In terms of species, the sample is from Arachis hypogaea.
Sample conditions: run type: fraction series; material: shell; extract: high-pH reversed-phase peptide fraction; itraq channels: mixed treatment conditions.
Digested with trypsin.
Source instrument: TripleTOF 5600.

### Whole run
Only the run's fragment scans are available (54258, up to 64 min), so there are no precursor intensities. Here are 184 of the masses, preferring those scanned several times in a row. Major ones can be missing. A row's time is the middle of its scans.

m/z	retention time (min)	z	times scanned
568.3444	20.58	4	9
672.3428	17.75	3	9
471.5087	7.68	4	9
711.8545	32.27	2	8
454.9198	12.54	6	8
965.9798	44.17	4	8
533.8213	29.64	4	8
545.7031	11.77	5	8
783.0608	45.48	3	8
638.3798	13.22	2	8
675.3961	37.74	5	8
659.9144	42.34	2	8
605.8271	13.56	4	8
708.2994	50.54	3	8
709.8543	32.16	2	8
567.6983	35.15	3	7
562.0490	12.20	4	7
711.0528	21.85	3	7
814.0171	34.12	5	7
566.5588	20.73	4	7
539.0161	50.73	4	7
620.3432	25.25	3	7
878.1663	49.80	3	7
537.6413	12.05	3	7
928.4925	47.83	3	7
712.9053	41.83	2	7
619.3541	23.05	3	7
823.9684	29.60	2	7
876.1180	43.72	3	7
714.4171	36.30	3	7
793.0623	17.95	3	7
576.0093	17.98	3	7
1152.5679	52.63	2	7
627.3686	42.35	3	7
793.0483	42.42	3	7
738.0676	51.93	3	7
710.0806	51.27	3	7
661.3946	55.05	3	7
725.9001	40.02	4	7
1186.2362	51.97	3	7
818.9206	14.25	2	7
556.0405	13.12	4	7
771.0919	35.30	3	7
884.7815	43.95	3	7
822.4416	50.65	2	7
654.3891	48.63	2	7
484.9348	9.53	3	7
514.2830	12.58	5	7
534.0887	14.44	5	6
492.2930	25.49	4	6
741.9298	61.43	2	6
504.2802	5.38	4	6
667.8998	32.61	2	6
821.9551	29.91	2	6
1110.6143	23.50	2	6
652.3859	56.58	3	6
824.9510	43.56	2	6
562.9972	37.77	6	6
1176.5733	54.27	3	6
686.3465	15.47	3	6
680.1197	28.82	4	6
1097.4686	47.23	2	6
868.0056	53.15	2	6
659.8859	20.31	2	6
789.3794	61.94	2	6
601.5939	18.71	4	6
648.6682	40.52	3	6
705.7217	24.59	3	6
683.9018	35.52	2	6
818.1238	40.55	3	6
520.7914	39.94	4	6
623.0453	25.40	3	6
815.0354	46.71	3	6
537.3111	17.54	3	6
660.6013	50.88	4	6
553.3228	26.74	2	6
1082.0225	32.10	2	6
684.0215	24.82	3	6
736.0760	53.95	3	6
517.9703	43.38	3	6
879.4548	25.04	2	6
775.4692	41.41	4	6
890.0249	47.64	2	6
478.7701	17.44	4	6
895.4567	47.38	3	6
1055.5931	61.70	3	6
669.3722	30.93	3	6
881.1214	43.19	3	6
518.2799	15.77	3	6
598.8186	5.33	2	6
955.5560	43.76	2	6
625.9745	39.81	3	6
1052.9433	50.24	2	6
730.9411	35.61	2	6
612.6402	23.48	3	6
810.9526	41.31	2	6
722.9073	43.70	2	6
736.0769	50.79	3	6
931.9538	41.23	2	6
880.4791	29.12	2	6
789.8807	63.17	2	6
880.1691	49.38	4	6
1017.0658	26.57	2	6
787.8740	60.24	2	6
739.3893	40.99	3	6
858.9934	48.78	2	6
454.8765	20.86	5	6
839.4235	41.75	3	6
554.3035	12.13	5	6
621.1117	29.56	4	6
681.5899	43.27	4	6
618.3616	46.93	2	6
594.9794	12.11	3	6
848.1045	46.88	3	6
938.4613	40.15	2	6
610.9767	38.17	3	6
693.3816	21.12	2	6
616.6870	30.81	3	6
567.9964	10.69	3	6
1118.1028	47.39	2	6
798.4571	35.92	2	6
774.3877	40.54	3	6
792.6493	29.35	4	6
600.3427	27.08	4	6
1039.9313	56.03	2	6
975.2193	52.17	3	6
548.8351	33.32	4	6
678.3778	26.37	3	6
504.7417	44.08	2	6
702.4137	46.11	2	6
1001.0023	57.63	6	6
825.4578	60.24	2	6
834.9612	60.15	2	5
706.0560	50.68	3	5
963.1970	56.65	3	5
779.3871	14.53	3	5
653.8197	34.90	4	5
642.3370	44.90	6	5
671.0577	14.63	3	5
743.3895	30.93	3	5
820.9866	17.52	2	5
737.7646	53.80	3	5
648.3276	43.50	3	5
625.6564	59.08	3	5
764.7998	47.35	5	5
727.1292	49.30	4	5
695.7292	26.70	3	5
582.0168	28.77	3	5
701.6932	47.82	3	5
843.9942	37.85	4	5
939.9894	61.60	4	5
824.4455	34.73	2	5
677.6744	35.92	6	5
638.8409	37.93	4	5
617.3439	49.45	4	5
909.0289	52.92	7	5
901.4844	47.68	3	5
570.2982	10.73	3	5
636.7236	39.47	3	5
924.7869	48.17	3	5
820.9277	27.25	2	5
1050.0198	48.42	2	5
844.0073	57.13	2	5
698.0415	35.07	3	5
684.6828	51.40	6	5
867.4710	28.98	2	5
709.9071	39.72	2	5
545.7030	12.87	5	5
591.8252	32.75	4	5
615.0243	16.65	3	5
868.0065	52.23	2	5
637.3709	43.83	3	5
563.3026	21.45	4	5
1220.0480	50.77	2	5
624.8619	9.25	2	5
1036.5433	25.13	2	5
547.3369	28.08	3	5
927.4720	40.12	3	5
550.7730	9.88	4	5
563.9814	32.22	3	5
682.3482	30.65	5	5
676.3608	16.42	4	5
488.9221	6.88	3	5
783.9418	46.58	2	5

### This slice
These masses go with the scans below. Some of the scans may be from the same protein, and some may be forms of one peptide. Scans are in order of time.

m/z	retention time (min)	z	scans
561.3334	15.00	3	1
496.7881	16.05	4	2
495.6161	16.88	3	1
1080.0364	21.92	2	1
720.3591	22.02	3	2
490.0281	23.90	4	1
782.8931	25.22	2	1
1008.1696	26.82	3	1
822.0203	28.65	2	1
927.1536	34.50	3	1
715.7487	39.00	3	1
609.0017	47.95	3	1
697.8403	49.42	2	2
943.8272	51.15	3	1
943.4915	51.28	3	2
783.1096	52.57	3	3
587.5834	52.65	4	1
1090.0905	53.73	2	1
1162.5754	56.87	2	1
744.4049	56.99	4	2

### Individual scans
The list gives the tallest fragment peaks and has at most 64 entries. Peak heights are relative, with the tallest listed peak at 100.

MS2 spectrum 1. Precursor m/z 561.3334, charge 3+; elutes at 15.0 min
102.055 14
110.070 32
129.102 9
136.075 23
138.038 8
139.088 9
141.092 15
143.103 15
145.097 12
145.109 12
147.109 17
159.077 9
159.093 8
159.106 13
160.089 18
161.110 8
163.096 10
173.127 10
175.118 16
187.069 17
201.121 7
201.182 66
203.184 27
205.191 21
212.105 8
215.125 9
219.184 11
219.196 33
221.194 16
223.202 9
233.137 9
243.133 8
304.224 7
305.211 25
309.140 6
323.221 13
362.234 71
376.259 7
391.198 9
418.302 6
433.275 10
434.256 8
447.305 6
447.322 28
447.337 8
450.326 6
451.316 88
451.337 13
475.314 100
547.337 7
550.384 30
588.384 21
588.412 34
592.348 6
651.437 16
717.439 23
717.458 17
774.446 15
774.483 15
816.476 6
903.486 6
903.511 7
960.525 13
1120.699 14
Peak annotations: y1+ +K[iTRAQ8plex] at 451.316 | y2+ +V at 550.384 | y3+ +T at 651.437 | b1+ +[iTRAQ8plex]-G at 362.234 | b2+ +L at 475.314 | b3+ +L at 588.412 | b4+ +E at 717.439 | b6+ +GE at 903.511 | b7+ +G at 960.525 | a2+ at 447.322 | imm E at 102.055 | tag ion at 305.211
Call: [iTRAQ8plex]-GLLEGEGATVK[iTRAQ8plex] - confident

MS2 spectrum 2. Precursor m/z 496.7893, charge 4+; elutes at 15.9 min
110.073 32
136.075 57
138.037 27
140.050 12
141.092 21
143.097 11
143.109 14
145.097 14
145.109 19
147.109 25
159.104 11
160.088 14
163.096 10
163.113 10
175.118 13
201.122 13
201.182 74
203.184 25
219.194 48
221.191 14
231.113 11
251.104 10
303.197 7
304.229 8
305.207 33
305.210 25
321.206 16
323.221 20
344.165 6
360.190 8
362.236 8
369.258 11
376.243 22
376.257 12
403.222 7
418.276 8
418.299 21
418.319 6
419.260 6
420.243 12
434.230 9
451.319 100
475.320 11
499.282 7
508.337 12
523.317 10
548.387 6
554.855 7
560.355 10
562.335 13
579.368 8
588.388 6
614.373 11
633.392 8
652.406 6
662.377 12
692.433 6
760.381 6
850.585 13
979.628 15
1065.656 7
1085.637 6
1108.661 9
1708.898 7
Peak annotations: y1+ +K[iTRAQ8plex] at 451.319 | y2+ +Y at 614.373 | b1+ +[iTRAQ8plex]-I at 418.299 | b2+ +K[iTRAQ8plex] at 850.585 | b3+ +E at 979.628 | b4+ +E at 1108.661 | b4++ at 554.855 | imm Y at 136.075 | tag ion at 305.210
Call: [iTRAQ8plex]-IK[iTRAQ8plex]EEFDYK[iTRAQ8plex] - probable

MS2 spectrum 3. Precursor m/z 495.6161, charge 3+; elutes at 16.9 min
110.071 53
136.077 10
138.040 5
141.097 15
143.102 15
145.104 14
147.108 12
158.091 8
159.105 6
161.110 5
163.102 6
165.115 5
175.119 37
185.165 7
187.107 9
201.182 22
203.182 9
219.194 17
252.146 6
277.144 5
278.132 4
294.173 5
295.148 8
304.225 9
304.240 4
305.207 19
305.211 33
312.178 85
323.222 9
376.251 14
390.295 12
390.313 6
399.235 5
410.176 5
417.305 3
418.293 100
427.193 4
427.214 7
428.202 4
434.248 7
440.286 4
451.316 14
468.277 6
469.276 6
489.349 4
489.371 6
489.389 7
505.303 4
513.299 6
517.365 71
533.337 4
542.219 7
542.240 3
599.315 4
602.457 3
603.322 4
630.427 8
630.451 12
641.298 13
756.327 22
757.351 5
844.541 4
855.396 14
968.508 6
Peak annotations: y1+ +R at 175.119 | y2+ +H at 312.178 | y5+ +VDD at 641.298 | y6+ +D at 756.327 | y7+ +V at 855.396 | y7++ at 428.202 | b1+ +[iTRAQ8plex]-I at 418.293 | b2+ +V at 517.365 | b3+ +I at 630.451 | b5+ +VD at 844.541 | y1-NH3+ at 158.091 | y2-NH3+ at 295.148 | y3-NH3+ at 410.176 | a2+ at 489.371 | a3+ at 602.457 | imm H at 110.071 | tag ion at 305.211
Call: [iTRAQ8plex]-IVIVDVDDHR - confident

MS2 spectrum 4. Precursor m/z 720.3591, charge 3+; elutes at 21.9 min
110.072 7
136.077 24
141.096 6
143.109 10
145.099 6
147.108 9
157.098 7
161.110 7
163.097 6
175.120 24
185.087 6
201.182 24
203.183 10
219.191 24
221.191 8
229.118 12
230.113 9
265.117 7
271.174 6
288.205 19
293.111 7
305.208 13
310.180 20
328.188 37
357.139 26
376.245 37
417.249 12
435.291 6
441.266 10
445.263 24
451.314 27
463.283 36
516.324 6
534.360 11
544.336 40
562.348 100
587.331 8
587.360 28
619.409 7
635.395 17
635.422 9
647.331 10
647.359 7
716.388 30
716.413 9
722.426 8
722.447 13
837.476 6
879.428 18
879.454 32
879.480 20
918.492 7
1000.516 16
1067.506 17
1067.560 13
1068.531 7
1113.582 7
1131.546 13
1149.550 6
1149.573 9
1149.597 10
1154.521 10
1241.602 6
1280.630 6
Peak annotations: y1+ +R at 175.120 | y2+ +L at 288.205 | y3+ +E at 417.249 | y4+ +V at 516.324 | y5+ +A at 587.360 | y6+ +E at 716.388 | y7+ +Y at 879.454 | y9+ +GM at 1067.506 | y11+ +SS at 1241.602 | b1+ +[iTRAQ8plex]-A at 376.245 | b2+ +S at 463.283 | b3+ +V at 562.348 | b7+ at 918.492 | b10+ +SSG at 1149.573 | b11+ +M at 1280.630 | y2-NH3+ at 271.174 | b2-H2O+ at 445.263 | b3-H2O+ at 544.336 | b10-H2O+ at 1131.546 | a2+ at 435.291 | a3+ at 534.360 | internal VE at 229.118 | internal PSGD at 357.139 | imm Y at 136.077
Call: [iTRAQ8plex]-ASVPSGDSSGMYEAVELR - confident

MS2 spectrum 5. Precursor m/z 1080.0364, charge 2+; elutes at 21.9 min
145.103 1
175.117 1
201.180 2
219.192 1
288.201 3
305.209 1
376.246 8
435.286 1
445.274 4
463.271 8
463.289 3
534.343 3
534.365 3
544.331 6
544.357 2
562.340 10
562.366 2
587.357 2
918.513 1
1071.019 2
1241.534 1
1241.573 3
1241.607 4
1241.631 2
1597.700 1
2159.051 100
The same neutral mass as scan 4, at another charge and at about the same time. Shared peaks include that scan's b1+, b2+, b3+, y1+, y2+ and y5+.
Peak annotations: y1+ +R at 175.117 | y2+ +L at 288.201 | y5+ +AVE at 587.357 | y11+ at 1241.573 | y15+ at 1597.700 | b1+ +[iTRAQ8plex]-A at 376.246 | b2+ +S at 463.289 | b3+ +V at 562.340 | b2-H2O+ at 445.274 | b3-H2O+ at 544.331 | a2+ at 435.286 | a3+ at 534.343 | prec-H2O++ at 1071.019 | prec+ at 2159.051 | tag ion at 305.209
Call: [iTRAQ8plex]-ASVPSGDSSGMYEAVELR - probable

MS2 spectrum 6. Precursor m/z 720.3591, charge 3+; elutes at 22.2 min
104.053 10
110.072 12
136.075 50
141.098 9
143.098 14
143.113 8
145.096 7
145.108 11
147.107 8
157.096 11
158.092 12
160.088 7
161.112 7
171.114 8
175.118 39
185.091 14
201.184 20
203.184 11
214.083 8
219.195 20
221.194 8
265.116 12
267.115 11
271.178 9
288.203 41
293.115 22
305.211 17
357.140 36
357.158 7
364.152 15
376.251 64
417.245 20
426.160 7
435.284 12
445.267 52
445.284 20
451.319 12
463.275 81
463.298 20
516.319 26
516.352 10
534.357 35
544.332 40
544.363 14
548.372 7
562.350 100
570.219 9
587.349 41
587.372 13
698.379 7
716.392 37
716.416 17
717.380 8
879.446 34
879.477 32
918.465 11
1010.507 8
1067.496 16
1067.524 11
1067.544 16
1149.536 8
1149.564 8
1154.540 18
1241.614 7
The same precursor as scan 4 and at about the same time. Shared peaks include scan 4's y1+, y2+, y3+, y4+, y5+, y6+, y7+ and y9+.
Peak annotations: y1+ +R at 175.118 | y2+ +L at 288.203 | y3+ +E at 417.245 | y4+ +V at 516.319 | y5+ +A at 587.349 | y6+ +E at 716.392 | y7+ +Y at 879.446 | y8+ +M at 1010.507 | y9+ +G at 1067.524 | y10+ +S at 1154.540 | b1+ +[iTRAQ8plex]-A at 376.251 | b2+ +S at 463.275 | b3+ +V at 562.350 | b7+ at 918.465 | b10+ +SSG at 1149.564 | y1-NH3+ at 158.092 | y2-NH3+ at 271.178 | y6-H2O+ at 698.379 | b2-H2O+ at 445.267 | b3-H2O+ at 544.332 | a2+ at 435.284 | a3+ at 534.357 | internal PS-CO at 157.096 | internal AV at 171.114 | internal PS at 185.091 | internal PSGD at 357.140 | internal YEA at 364.152 | imm M at 104.053 | imm Y at 136.075 | tag ion at 305.211
Call: [iTRAQ8plex]-ASVPSGDSSGMYEAVELR - confident

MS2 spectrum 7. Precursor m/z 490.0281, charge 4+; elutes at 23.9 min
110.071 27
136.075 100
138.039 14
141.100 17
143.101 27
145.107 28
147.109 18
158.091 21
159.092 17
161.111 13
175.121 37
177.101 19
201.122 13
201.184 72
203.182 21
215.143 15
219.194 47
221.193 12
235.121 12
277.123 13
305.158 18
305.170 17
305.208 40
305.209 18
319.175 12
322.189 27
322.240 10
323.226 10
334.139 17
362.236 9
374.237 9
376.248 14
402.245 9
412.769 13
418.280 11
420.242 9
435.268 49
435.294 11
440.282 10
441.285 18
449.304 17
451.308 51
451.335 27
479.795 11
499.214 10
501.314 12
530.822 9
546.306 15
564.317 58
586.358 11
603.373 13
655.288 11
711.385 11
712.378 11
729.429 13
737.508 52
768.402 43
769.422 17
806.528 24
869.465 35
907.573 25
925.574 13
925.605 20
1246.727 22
Peak annotations: y1+ +R at 175.121 | y2+ +F at 322.189 | y3+ +L at 435.268 | y4+ +E at 564.317 | y5+ +F at 711.385 | y6+ +G at 768.402 | y7+ +T at 869.465 | b1+ +[iTRAQ8plex]-K[iTRAQ8plex] at 737.508 | b2++ +S at 412.769 | b3+ +T at 925.605 | b6+ +YTG at 1246.727 | y1-NH3+ at 158.091 | y2-NH3+ at 305.158 | y4-H2O+ at 546.306 | b2-H2O+ at 806.528 | b3-H2O+ at 907.573 | b5-H2O++ at 586.358 | internal GFE at 334.139 | imm Y at 136.075
Call: [iTRAQ8plex]-K[iTRAQ8plex]STYTGFELFR - confident

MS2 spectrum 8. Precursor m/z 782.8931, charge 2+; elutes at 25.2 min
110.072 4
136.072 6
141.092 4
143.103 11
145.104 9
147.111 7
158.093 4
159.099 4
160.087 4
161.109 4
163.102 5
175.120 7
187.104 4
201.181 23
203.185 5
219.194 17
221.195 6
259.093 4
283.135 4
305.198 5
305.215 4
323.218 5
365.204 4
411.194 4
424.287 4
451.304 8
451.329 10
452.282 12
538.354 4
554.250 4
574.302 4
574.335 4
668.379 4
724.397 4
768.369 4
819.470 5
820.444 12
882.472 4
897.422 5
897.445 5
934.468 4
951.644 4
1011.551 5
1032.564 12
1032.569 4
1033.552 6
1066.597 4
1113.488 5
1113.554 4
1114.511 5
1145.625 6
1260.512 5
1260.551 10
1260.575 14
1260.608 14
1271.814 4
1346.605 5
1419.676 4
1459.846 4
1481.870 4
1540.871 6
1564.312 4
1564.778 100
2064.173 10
Peak annotations: y1+ +R at 175.120 | y4+ +EYS at 554.250 | y7+ +TLE at 897.422 | y9+ +SE at 1113.488 | b1+ +[iTRAQ8plex]-F at 452.282 | b5+ at 882.472 | y1-NH3+ at 158.093 | a1+ at 424.287 | imm Y at 136.072
Call: [iTRAQ8plex]-FSETLEEYSR - probable

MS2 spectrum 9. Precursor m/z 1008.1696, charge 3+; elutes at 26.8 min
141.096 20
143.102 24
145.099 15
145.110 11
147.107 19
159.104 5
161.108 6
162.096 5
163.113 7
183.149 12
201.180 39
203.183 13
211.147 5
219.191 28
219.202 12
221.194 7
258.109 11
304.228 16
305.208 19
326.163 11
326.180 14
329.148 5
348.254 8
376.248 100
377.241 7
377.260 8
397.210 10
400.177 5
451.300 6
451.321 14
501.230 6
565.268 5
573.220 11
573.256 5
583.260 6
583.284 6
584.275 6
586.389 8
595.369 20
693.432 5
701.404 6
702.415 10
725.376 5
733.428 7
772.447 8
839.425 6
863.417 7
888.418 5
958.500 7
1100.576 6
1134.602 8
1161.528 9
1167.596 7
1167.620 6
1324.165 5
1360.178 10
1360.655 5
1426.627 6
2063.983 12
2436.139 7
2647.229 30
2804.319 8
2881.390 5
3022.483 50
Peak annotations: y1+ +K[iTRAQ8plex] at 451.321 | y3+ +GS at 595.369 | y5+ +ED at 839.425 | y8+ +GRD at 1167.596 | y14++ at 888.418 | y20++ at 1161.528 | y23+ +PID at 2647.229 | b1+ +[iTRAQ8plex]-A at 376.248 | b3+ +PI at 586.389 | b4+ +D at 701.404 | b5+ +A at 772.447 | b7+ +AD at 958.500 | b9+ +AA at 1100.576 | a1+ at 348.254 | prec+ at 3022.483 | internal DAA at 258.109 | tag ion at 305.208
Call: [iTRAQ8plex]-APIDAADAAFFTTGSDGRDEDGSK[iTRAQ8plex] - probable

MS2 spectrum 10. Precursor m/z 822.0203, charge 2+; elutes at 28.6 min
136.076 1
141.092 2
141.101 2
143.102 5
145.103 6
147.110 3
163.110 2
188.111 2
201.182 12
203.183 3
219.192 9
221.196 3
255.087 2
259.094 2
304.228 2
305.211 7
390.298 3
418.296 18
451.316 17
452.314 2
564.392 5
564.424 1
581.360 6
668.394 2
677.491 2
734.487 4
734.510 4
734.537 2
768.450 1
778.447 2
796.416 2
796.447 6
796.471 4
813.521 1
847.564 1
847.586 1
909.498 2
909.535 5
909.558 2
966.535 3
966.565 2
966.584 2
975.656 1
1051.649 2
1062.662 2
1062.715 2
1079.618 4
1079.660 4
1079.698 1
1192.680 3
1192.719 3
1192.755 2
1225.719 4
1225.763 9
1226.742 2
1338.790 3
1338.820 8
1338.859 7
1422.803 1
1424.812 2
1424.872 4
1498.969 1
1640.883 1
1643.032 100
Peak annotations: y1+ +K[iTRAQ8plex] at 451.316 | y2+ +I at 564.392 | y3+ +L at 677.491 | y4+ +G at 734.510 | y5+ +I at 847.586 | y6+ +Q at 975.656 | y7+ +S at 1062.662 | y8+ +Y at 1225.763 | b1+ +[iTRAQ8plex]-I at 418.296 | b2+ +Y at 581.360 | b3+ +S at 668.394 | b4+ +Q at 796.447 | b5+ +I at 909.535 | b6+ +G at 966.565 | b7+ +L at 1079.660 | b8+ +I at 1192.719 | b4-H2O+ at 778.447 | a1+ at 390.298 | a7+ at 1051.649 | prec-NH3++ at 813.521 | prec+ at 1643.032 | imm Y at 136.076 | tag ion at 305.211
Call: [iTRAQ8plex]-IYSQIGLIK[iTRAQ8plex] - confident

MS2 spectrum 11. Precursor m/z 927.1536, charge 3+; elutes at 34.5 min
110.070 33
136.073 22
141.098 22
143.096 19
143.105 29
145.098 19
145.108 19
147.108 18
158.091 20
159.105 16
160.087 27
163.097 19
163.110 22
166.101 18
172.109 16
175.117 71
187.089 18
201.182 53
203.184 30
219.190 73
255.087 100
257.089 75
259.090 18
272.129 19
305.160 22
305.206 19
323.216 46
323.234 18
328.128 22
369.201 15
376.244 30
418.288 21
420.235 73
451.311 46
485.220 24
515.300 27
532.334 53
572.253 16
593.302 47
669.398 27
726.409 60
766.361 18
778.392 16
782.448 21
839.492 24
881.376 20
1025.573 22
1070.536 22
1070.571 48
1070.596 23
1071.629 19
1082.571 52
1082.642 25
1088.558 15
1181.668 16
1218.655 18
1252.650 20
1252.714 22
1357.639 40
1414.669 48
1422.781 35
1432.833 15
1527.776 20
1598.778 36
Peak annotations: nothing assigned
Call: no confident match

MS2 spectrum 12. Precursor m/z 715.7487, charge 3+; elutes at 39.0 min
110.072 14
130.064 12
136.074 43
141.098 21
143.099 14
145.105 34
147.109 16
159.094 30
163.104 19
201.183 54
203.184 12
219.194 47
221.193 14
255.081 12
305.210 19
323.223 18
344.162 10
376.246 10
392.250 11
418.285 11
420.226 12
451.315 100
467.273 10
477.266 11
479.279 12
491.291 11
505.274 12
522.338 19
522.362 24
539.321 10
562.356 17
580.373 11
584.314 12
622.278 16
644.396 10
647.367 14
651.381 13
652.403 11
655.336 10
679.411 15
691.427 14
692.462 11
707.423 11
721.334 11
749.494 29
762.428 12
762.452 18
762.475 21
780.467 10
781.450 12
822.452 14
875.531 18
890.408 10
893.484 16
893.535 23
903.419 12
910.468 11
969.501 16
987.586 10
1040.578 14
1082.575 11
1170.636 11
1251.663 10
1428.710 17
Peak annotations: y1+ +K[iTRAQ8plex] at 451.315 | y3+ +LQ at 692.462 | y4+ +G at 749.494 | b1+ +[iTRAQ8plex]-S at 392.250 | b2+ +S at 479.279 | b6+ at 893.535 | b7+ +F at 1040.578 | y2-NH3+ at 562.356 | b5-H2O+ at 762.428 | b6-H2O+ at 875.531
Call: [iTRAQ8plex]-SSVTTLFEQVGLQK[iTRAQ8plex] - confident

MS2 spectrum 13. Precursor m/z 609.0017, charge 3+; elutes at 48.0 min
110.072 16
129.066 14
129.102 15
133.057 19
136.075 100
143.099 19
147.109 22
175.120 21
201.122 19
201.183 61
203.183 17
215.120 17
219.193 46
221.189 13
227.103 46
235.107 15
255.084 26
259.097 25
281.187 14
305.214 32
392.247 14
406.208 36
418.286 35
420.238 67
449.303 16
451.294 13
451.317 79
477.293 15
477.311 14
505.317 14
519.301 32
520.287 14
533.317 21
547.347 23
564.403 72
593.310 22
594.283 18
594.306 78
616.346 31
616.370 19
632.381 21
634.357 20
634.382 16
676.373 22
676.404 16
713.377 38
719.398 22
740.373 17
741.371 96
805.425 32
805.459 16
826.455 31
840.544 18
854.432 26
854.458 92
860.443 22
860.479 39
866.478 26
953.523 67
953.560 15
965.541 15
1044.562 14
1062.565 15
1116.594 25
Peak annotations: y1+ +R at 175.120 | y4+ +SSG at 406.208 | y5+ +L at 519.301 | y6+ +L at 632.381 | y7+ +S at 719.398 | y8+ +F at 866.478 | y9+ +V at 965.541 | b1+ +[iTRAQ8plex]-D at 420.238 | b2+ +L at 533.317 | b3+ +T at 634.382 | b5+ +PE at 860.479 | b3-H2O+ at 616.370 | a1+ at 392.247 | tag ion at 305.214
Call: [iTRAQ8plex]-DLTPEVFSLLSSGR - confident

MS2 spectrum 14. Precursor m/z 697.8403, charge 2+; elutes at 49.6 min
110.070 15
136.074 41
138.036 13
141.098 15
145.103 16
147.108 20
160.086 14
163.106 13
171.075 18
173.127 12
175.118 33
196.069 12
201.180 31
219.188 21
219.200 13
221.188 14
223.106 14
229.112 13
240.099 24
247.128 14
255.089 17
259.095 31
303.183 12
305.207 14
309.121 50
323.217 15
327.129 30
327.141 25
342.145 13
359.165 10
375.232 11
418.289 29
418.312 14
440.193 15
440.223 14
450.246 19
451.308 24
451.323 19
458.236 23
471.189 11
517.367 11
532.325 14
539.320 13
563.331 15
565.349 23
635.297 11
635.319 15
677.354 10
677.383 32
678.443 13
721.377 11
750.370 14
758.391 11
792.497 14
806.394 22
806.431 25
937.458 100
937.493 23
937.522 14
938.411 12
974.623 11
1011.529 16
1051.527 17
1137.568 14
Peak annotations: y1+ +R at 175.118 | y2+ +Q at 303.183 | y3+ +F at 450.246 | y4+ +L at 563.331 | y5+ +N at 677.383 | y6+ +E at 806.431 | y7+ +M at 937.458 | y9+ +SI at 1137.568 | b2+ +[Acetyl]-AG at 171.075 | b3-H2O+ at 240.099 | b4-H2O+ at 327.129
Call: [Acetyl]-AGSSIMENLFQR - confident

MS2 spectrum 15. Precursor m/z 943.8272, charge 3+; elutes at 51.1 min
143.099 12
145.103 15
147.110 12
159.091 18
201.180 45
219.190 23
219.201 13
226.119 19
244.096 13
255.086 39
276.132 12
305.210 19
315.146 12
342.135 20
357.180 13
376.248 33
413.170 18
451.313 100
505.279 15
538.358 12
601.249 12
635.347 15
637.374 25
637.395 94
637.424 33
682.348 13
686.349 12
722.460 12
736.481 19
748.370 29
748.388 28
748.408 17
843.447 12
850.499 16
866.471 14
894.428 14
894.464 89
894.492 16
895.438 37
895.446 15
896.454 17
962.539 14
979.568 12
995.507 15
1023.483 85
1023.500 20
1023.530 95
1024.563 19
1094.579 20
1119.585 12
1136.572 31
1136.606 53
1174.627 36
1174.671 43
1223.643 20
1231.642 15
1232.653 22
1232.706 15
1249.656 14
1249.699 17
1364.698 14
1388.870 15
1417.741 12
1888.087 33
Peak annotations: y1+ +K[iTRAQ8plex] at 451.313 | y2+ +W at 637.395 | y4+ +NV at 850.499 | y5+ +E at 979.568 | y6+ +D at 1094.579 | y7+ +E at 1223.643 | b1+ +[iTRAQ8plex]-A at 376.248 | b4+ +EEN at 748.370 | b5+ +F at 895.446 | b6+ +Q at 1023.500 | b7+ +I at 1136.606 | b8+ +L at 1249.656 | b9+ +D at 1364.698 | y5-NH3+ at 962.539 | y12-H2O++ at 894.464 | b8-H2O+ at 1231.642 | b8-NH3+ at 1232.653 | a6+ at 995.507 | imm W at 159.091 | tag ion at 305.210 | b5+ 13C at 896.454
Call: [iTRAQ8plex]-AEENFQILDQLEDENVWK[iTRAQ8plex] at M+1 - confident

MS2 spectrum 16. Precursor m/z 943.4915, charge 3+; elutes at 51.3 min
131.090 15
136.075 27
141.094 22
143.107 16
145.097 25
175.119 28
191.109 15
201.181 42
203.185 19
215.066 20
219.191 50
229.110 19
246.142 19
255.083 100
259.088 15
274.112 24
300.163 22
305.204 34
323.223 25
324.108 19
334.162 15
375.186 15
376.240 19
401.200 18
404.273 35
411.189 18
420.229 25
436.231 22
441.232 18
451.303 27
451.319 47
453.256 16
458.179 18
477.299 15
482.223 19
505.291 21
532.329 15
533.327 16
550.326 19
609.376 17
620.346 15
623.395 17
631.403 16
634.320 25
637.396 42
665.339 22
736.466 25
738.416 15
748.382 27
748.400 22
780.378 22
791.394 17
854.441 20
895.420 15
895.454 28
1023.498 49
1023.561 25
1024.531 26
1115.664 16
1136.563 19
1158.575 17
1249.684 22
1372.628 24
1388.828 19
Peak annotations: y1+ +K[iTRAQ8plex] at 451.319 | y2+ +W at 637.396 | y3+ +V at 736.466 | b2+ +[iTRAQ8plex]-AE at 505.291 | b4+ +EN at 748.382 | b5+ +F at 895.454 | b6+ +Q at 1023.498 | b8+ +IL at 1249.684 | a2+ at 477.299
Call: [iTRAQ8plex]-AEENFQILDQLEDENVWK[iTRAQ8plex] - probable

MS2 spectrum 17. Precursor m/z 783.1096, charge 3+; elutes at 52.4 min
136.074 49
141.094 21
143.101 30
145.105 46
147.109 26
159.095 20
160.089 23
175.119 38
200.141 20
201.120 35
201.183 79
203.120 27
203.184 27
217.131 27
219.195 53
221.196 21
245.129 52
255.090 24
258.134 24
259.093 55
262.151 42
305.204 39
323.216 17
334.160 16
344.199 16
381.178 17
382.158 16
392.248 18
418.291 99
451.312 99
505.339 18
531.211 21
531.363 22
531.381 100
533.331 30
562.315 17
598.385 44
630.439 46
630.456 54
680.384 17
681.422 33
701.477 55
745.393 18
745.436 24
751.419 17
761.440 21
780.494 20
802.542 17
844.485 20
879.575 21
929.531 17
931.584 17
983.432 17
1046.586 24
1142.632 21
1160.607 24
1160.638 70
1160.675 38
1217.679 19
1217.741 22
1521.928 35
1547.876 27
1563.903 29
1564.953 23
Peak annotations: y1+ +K[iTRAQ8plex] at 451.312 | y2+ +F at 598.385 | y3+ +M[Oxidation] at 745.436 | y4+ +V at 844.485 | b1+ +[iTRAQ8plex]-L at 418.291 | b2+ +L at 531.381 | b3+ +V at 630.456 | b4+ +A at 701.477 | b5+ +T at 802.542 | b6+ +E at 931.584 | b7+ +D at 1046.586 | b8+ +N at 1160.638 | y3-CH4SO+ at 681.422 | y4-CH4SO+ at 780.494 | b8-H2O+ at 1142.632
Call: [iTRAQ8plex]-LLVATEDNPFVVM[Oxidation]FK[iTRAQ8plex] - confident

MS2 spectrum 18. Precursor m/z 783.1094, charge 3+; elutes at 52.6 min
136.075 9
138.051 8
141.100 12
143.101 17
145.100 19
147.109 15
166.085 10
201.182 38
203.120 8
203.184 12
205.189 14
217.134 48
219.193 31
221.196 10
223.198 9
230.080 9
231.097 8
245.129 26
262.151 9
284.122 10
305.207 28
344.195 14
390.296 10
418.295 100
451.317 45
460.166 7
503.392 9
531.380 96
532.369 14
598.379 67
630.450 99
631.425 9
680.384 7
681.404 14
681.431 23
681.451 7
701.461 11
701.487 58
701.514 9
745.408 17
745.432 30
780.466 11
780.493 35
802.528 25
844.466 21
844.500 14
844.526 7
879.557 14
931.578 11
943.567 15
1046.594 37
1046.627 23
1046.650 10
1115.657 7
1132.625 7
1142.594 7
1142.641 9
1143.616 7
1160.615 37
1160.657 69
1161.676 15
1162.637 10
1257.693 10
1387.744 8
Same precursor as scan 17 and at about the same time. Recurring here: that scan's b5+, b6+, b7+, b8+, y1+, y2+, y3+ and y4+.
Peak annotations: y1+ +K[iTRAQ8plex] at 451.317 | y2+ +F at 598.379 | y3+ +M[Oxidation] at 745.432 | y4+ +V at 844.500 | y5+ +V at 943.567 | b1+ +[iTRAQ8plex]-L at 418.295 | b2+ +L at 531.380 | b3+ +V at 630.450 | b4+ +A at 701.487 | b5+ +T at 802.528 | b6+ +E at 931.578 | b7+ +D at 1046.594 | b8+ +N at 1160.657 | b9+ +P at 1257.693 | y4-CH4SO+ at 780.493 | y5-CH4SO+ at 879.557 | b8-H2O+ at 1142.641 | b8-NH3+ at 1143.616 | b10-NH3+ at 1387.744 | a1+ at 390.296 | a2+ at 503.392 | internal PF-CO at 217.134 | internal TE at 231.097 | internal PF at 245.129 | internal PFV at 344.195 | internal TEDN at 460.166
Call: [iTRAQ8plex]-LLVATEDNPFVVM[Oxidation]FK[iTRAQ8plex] - confident

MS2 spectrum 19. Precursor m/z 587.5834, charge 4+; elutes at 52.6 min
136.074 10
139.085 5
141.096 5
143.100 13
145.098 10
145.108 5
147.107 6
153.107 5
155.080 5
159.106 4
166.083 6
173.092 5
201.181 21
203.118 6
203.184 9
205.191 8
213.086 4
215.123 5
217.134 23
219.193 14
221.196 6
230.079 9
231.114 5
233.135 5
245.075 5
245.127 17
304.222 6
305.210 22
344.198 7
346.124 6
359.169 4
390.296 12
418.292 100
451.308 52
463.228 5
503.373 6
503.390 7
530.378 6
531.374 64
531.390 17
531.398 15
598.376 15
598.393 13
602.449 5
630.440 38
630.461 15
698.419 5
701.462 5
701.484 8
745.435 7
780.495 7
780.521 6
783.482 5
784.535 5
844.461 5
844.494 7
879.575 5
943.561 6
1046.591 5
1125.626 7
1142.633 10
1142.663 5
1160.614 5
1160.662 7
Same neutral mass as scan 18, in a different charge state and at about the same time. Recurring here: scan 18's b3+, b4+, b7+, b8+, y2+, y3+, y4+ and y5+.
Peak annotations: y2+ +FK[iTRAQ8plex] at 598.393 | y3+ +M[Oxidation] at 745.435 | y4+ +V at 844.494 | y5+ +V at 943.561 | b1+ +[iTRAQ8plex]-L at 418.292 | b2+ +L at 531.374 | b3+ +V at 630.440 | b4+ +A at 701.484 | b7+ +TED at 1046.591 | b8+ +N at 1160.662 | y4-CH4SO+ at 780.495 | b5-H2O+ at 784.535 | b8-H2O+ at 1142.633 | a1+ at 390.296 | a2+ at 503.390 | a3+ at 602.449 | internal PFV at 344.198 | internal TED at 346.124 | internal NPF at 359.169
Call: [iTRAQ8plex]-LLVATEDNPFVVM[Oxidation]FK[iTRAQ8plex] - confident

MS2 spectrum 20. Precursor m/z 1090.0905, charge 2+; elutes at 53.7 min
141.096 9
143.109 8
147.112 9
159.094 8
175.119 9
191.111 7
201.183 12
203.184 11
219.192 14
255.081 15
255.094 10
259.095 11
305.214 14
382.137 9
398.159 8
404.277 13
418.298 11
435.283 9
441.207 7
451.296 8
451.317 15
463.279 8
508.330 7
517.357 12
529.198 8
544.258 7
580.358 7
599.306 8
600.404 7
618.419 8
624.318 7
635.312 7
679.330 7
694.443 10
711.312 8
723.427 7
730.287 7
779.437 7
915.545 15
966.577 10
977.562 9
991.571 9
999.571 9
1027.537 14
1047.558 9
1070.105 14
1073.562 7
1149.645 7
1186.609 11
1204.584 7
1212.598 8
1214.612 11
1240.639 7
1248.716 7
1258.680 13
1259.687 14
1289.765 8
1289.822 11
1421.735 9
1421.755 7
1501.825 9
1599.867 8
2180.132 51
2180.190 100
Peak annotations: nothing assigned
Call: no peptide assigned

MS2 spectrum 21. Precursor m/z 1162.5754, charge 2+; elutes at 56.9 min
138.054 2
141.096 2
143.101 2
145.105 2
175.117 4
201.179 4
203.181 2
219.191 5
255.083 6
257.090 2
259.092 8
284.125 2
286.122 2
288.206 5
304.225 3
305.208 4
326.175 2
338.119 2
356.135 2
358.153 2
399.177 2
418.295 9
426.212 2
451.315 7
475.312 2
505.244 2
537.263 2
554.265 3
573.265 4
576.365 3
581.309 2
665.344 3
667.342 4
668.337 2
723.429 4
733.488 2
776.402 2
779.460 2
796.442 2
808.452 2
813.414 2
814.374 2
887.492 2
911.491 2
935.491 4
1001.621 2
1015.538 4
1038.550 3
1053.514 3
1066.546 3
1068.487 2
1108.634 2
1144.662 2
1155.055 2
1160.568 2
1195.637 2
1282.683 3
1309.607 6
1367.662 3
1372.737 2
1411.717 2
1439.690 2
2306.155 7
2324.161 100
Peak annotations: y1+ +R at 175.117 | y2+ +I at 288.206 | y7+ at 935.491 | y10+ +NEM at 1309.607 | b1+ +[iTRAQ8plex]-L at 418.295 | b3+ +TG at 576.365 | b4+ +F at 723.429 | b6+ +YE at 1015.538
Call: [iTRAQ8plex]-LTGFYENEMQGWFEIR - probable

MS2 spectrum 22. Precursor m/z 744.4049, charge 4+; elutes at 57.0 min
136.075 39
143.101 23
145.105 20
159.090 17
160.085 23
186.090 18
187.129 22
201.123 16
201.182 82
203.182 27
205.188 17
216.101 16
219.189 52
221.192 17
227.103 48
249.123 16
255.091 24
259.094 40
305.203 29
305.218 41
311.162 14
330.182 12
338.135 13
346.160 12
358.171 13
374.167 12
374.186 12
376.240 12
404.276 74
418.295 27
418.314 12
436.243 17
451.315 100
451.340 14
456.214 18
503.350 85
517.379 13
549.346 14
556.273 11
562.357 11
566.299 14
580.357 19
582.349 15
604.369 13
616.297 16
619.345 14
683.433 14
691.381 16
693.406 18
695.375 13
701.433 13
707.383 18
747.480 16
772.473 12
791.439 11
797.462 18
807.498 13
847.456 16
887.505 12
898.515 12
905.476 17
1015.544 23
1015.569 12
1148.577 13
Peak annotations: y1+ +K[iTRAQ8plex] at 451.315 | y2+ +M at 582.349 | y4+ +SQ at 797.462 | b1+ +[iTRAQ8plex]-V at 404.276 | b2+ +V at 503.350 | b4+ +PT at 701.433 | b5+ +A at 772.473 | b8+ +ADG at 1015.569 | b4-H2O+ at 683.433 | internal PEF at 374.167
Call: [iTRAQ8plex]-VVPTAADGVEPEFISFLTSQMK[iTRAQ8plex] - probable

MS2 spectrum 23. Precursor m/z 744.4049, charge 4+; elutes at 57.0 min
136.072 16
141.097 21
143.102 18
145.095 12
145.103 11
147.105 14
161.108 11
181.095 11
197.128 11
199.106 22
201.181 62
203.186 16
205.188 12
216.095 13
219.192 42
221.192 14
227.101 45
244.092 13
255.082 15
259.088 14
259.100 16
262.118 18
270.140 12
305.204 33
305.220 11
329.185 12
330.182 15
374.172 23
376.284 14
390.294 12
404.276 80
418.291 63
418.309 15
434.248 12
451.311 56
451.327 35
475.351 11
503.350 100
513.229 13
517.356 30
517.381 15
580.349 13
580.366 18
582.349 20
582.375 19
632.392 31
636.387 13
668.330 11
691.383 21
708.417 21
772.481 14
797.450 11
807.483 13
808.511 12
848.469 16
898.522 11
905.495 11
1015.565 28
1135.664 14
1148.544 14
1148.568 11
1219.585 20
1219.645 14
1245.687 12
Same precursor as scan 22 and at about the same time. Shared peaks include scan 22's b1+, b2+, b5+, b8+, y1+, y2+ and y4+.
Peak annotations: y1+ +K[iTRAQ8plex] at 451.311 | y2+ +M at 582.349 | y4+ +SQ at 797.450 | y8+ at 1245.687 | b1+ +[iTRAQ8plex]-V at 404.276 | b2+ +V at 503.350 | b5+ +PTA at 772.481 | b8+ +ADG at 1015.565 | a1+ at 376.284 | a2+ at 475.351 | internal ADG at 244.092 | internal PTAADG at 513.229
Call: [iTRAQ8plex]-VVPTAADGVEPEFISFLTSQMK[iTRAQ8plex] - probable

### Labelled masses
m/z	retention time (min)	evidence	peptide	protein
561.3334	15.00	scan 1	[iTRAQ8plex]-GLLEGEGATVK[iTRAQ8plex]	Kunitz-type trypsin inhibitor (A0A444XDS8)
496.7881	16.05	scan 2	[iTRAQ8plex]-IK[iTRAQ8plex]EEFDYK[iTRAQ8plex]	Kinesin-like protein (A0A445E699)
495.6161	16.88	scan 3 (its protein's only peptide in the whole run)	[iTRAQ8plex]-IVIVDVDDHR	Enoyl reductase (ER) domain-containing protein (A0A445CZE9) (rests on one peptide)
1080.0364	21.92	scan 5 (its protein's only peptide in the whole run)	[iTRAQ8plex]-ASVPSGDSSGMYEAVELR	phosphopyruvate hydratase (A0A445C2U0) (rests on one peptide)
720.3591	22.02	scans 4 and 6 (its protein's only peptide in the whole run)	[iTRAQ8plex]-ASVPSGDSSGMYEAVELR	phosphopyruvate hydratase (A0A445C2U0) (rests on one peptide)
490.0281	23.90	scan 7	[iTRAQ8plex]-K[iTRAQ8plex]STYTGFELFR	Eukaryotic translation initiation factor 3 subunit B (A0A444X619)
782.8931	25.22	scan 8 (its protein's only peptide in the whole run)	[iTRAQ8plex]-FSETLEEYSR	Fe2OG dioxygenase domain-containing protein (A0A444ZGE3) (rests on one peptide)
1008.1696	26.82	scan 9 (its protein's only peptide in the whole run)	[iTRAQ8plex]-APIDAADAAFFTTGSDGRDEDGSK[iTRAQ8plex]	Glycosyltransferase (A0A444Z9T1) (rests on one peptide)
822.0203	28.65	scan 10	[iTRAQ8plex]-IYSQIGLIK[iTRAQ8plex]	Eukaryotic translation initiation factor 3 subunit B (A0A444X619)
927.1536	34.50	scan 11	unassigned	-
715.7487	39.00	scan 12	[iTRAQ8plex]-SSVTTLFEQVGLQK[iTRAQ8plex]	a variant or close relative of Kinesin-like protein (A0A445E699)
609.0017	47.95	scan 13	[iTRAQ8plex]-DLTPEVFSLLSSGR	AP-3 complex subunit delta (A0A445DX80)
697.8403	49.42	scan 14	[Acetyl]-AGSSIMENLFQR	AP-3 complex subunit delta (A0A445DX80)
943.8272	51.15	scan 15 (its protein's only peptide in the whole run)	[iTRAQ8plex]-AEENFQILDQLEDENVWK[iTRAQ8plex] at M+1	Tudor domain-containing protein (A0A444ZD98) (rests on one peptide)
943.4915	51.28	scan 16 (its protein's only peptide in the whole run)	[iTRAQ8plex]-AEENFQILDQLEDENVWK[iTRAQ8plex]	Tudor domain-containing protein (A0A444ZD98) (rests on one peptide)
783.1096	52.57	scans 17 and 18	[iTRAQ8plex]-LLVATEDNPFVVM[Oxidation]FK[iTRAQ8plex]	Kunitz-type trypsin inhibitor (A0A444XDS8)
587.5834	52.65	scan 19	[iTRAQ8plex]-LLVATEDNPFVVM[Oxidation]FK[iTRAQ8plex]	Kunitz-type trypsin inhibitor (A0A444XDS8)
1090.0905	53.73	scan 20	unassigned	-
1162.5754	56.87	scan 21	[iTRAQ8plex]-LTGFYENEMQGWFEIR	a variant or close relative of Kunitz-type trypsin inhibitor (A0A444XDS8)
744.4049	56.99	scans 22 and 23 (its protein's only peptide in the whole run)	[iTRAQ8plex]-VVPTAADGVEPEFISFLTSQMK[iTRAQ8plex]	Cytochrome P450 (A0A445CKA7) (rests on one peptide)

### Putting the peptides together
- Scans 1, 17, 18, 19 and 21: 3 peptides of Kunitz-type trypsin inhibitor (Ahy_B09g095435, A0A444XDS8) or of its close relatives.
- Scans 2 and 12: 2 peptides of Kinesin-like protein (Ahy_A02g005324, A0A445E699) or of its close relatives.
- Scans 7 and 10: 2 peptides of Eukaryotic translation initiation factor 3 subunit B (Ahy_B10g104643, A0A444X619). These scans cover residues 85-93 and 437-447 of its 717 residues.
- Scans 13 and 14: 2 peptides of AP-3 complex subunit delta (Ahy_A03g014230, A0A445DX80). These scans cover residues 2-13 and 144-157 of its 965 residues.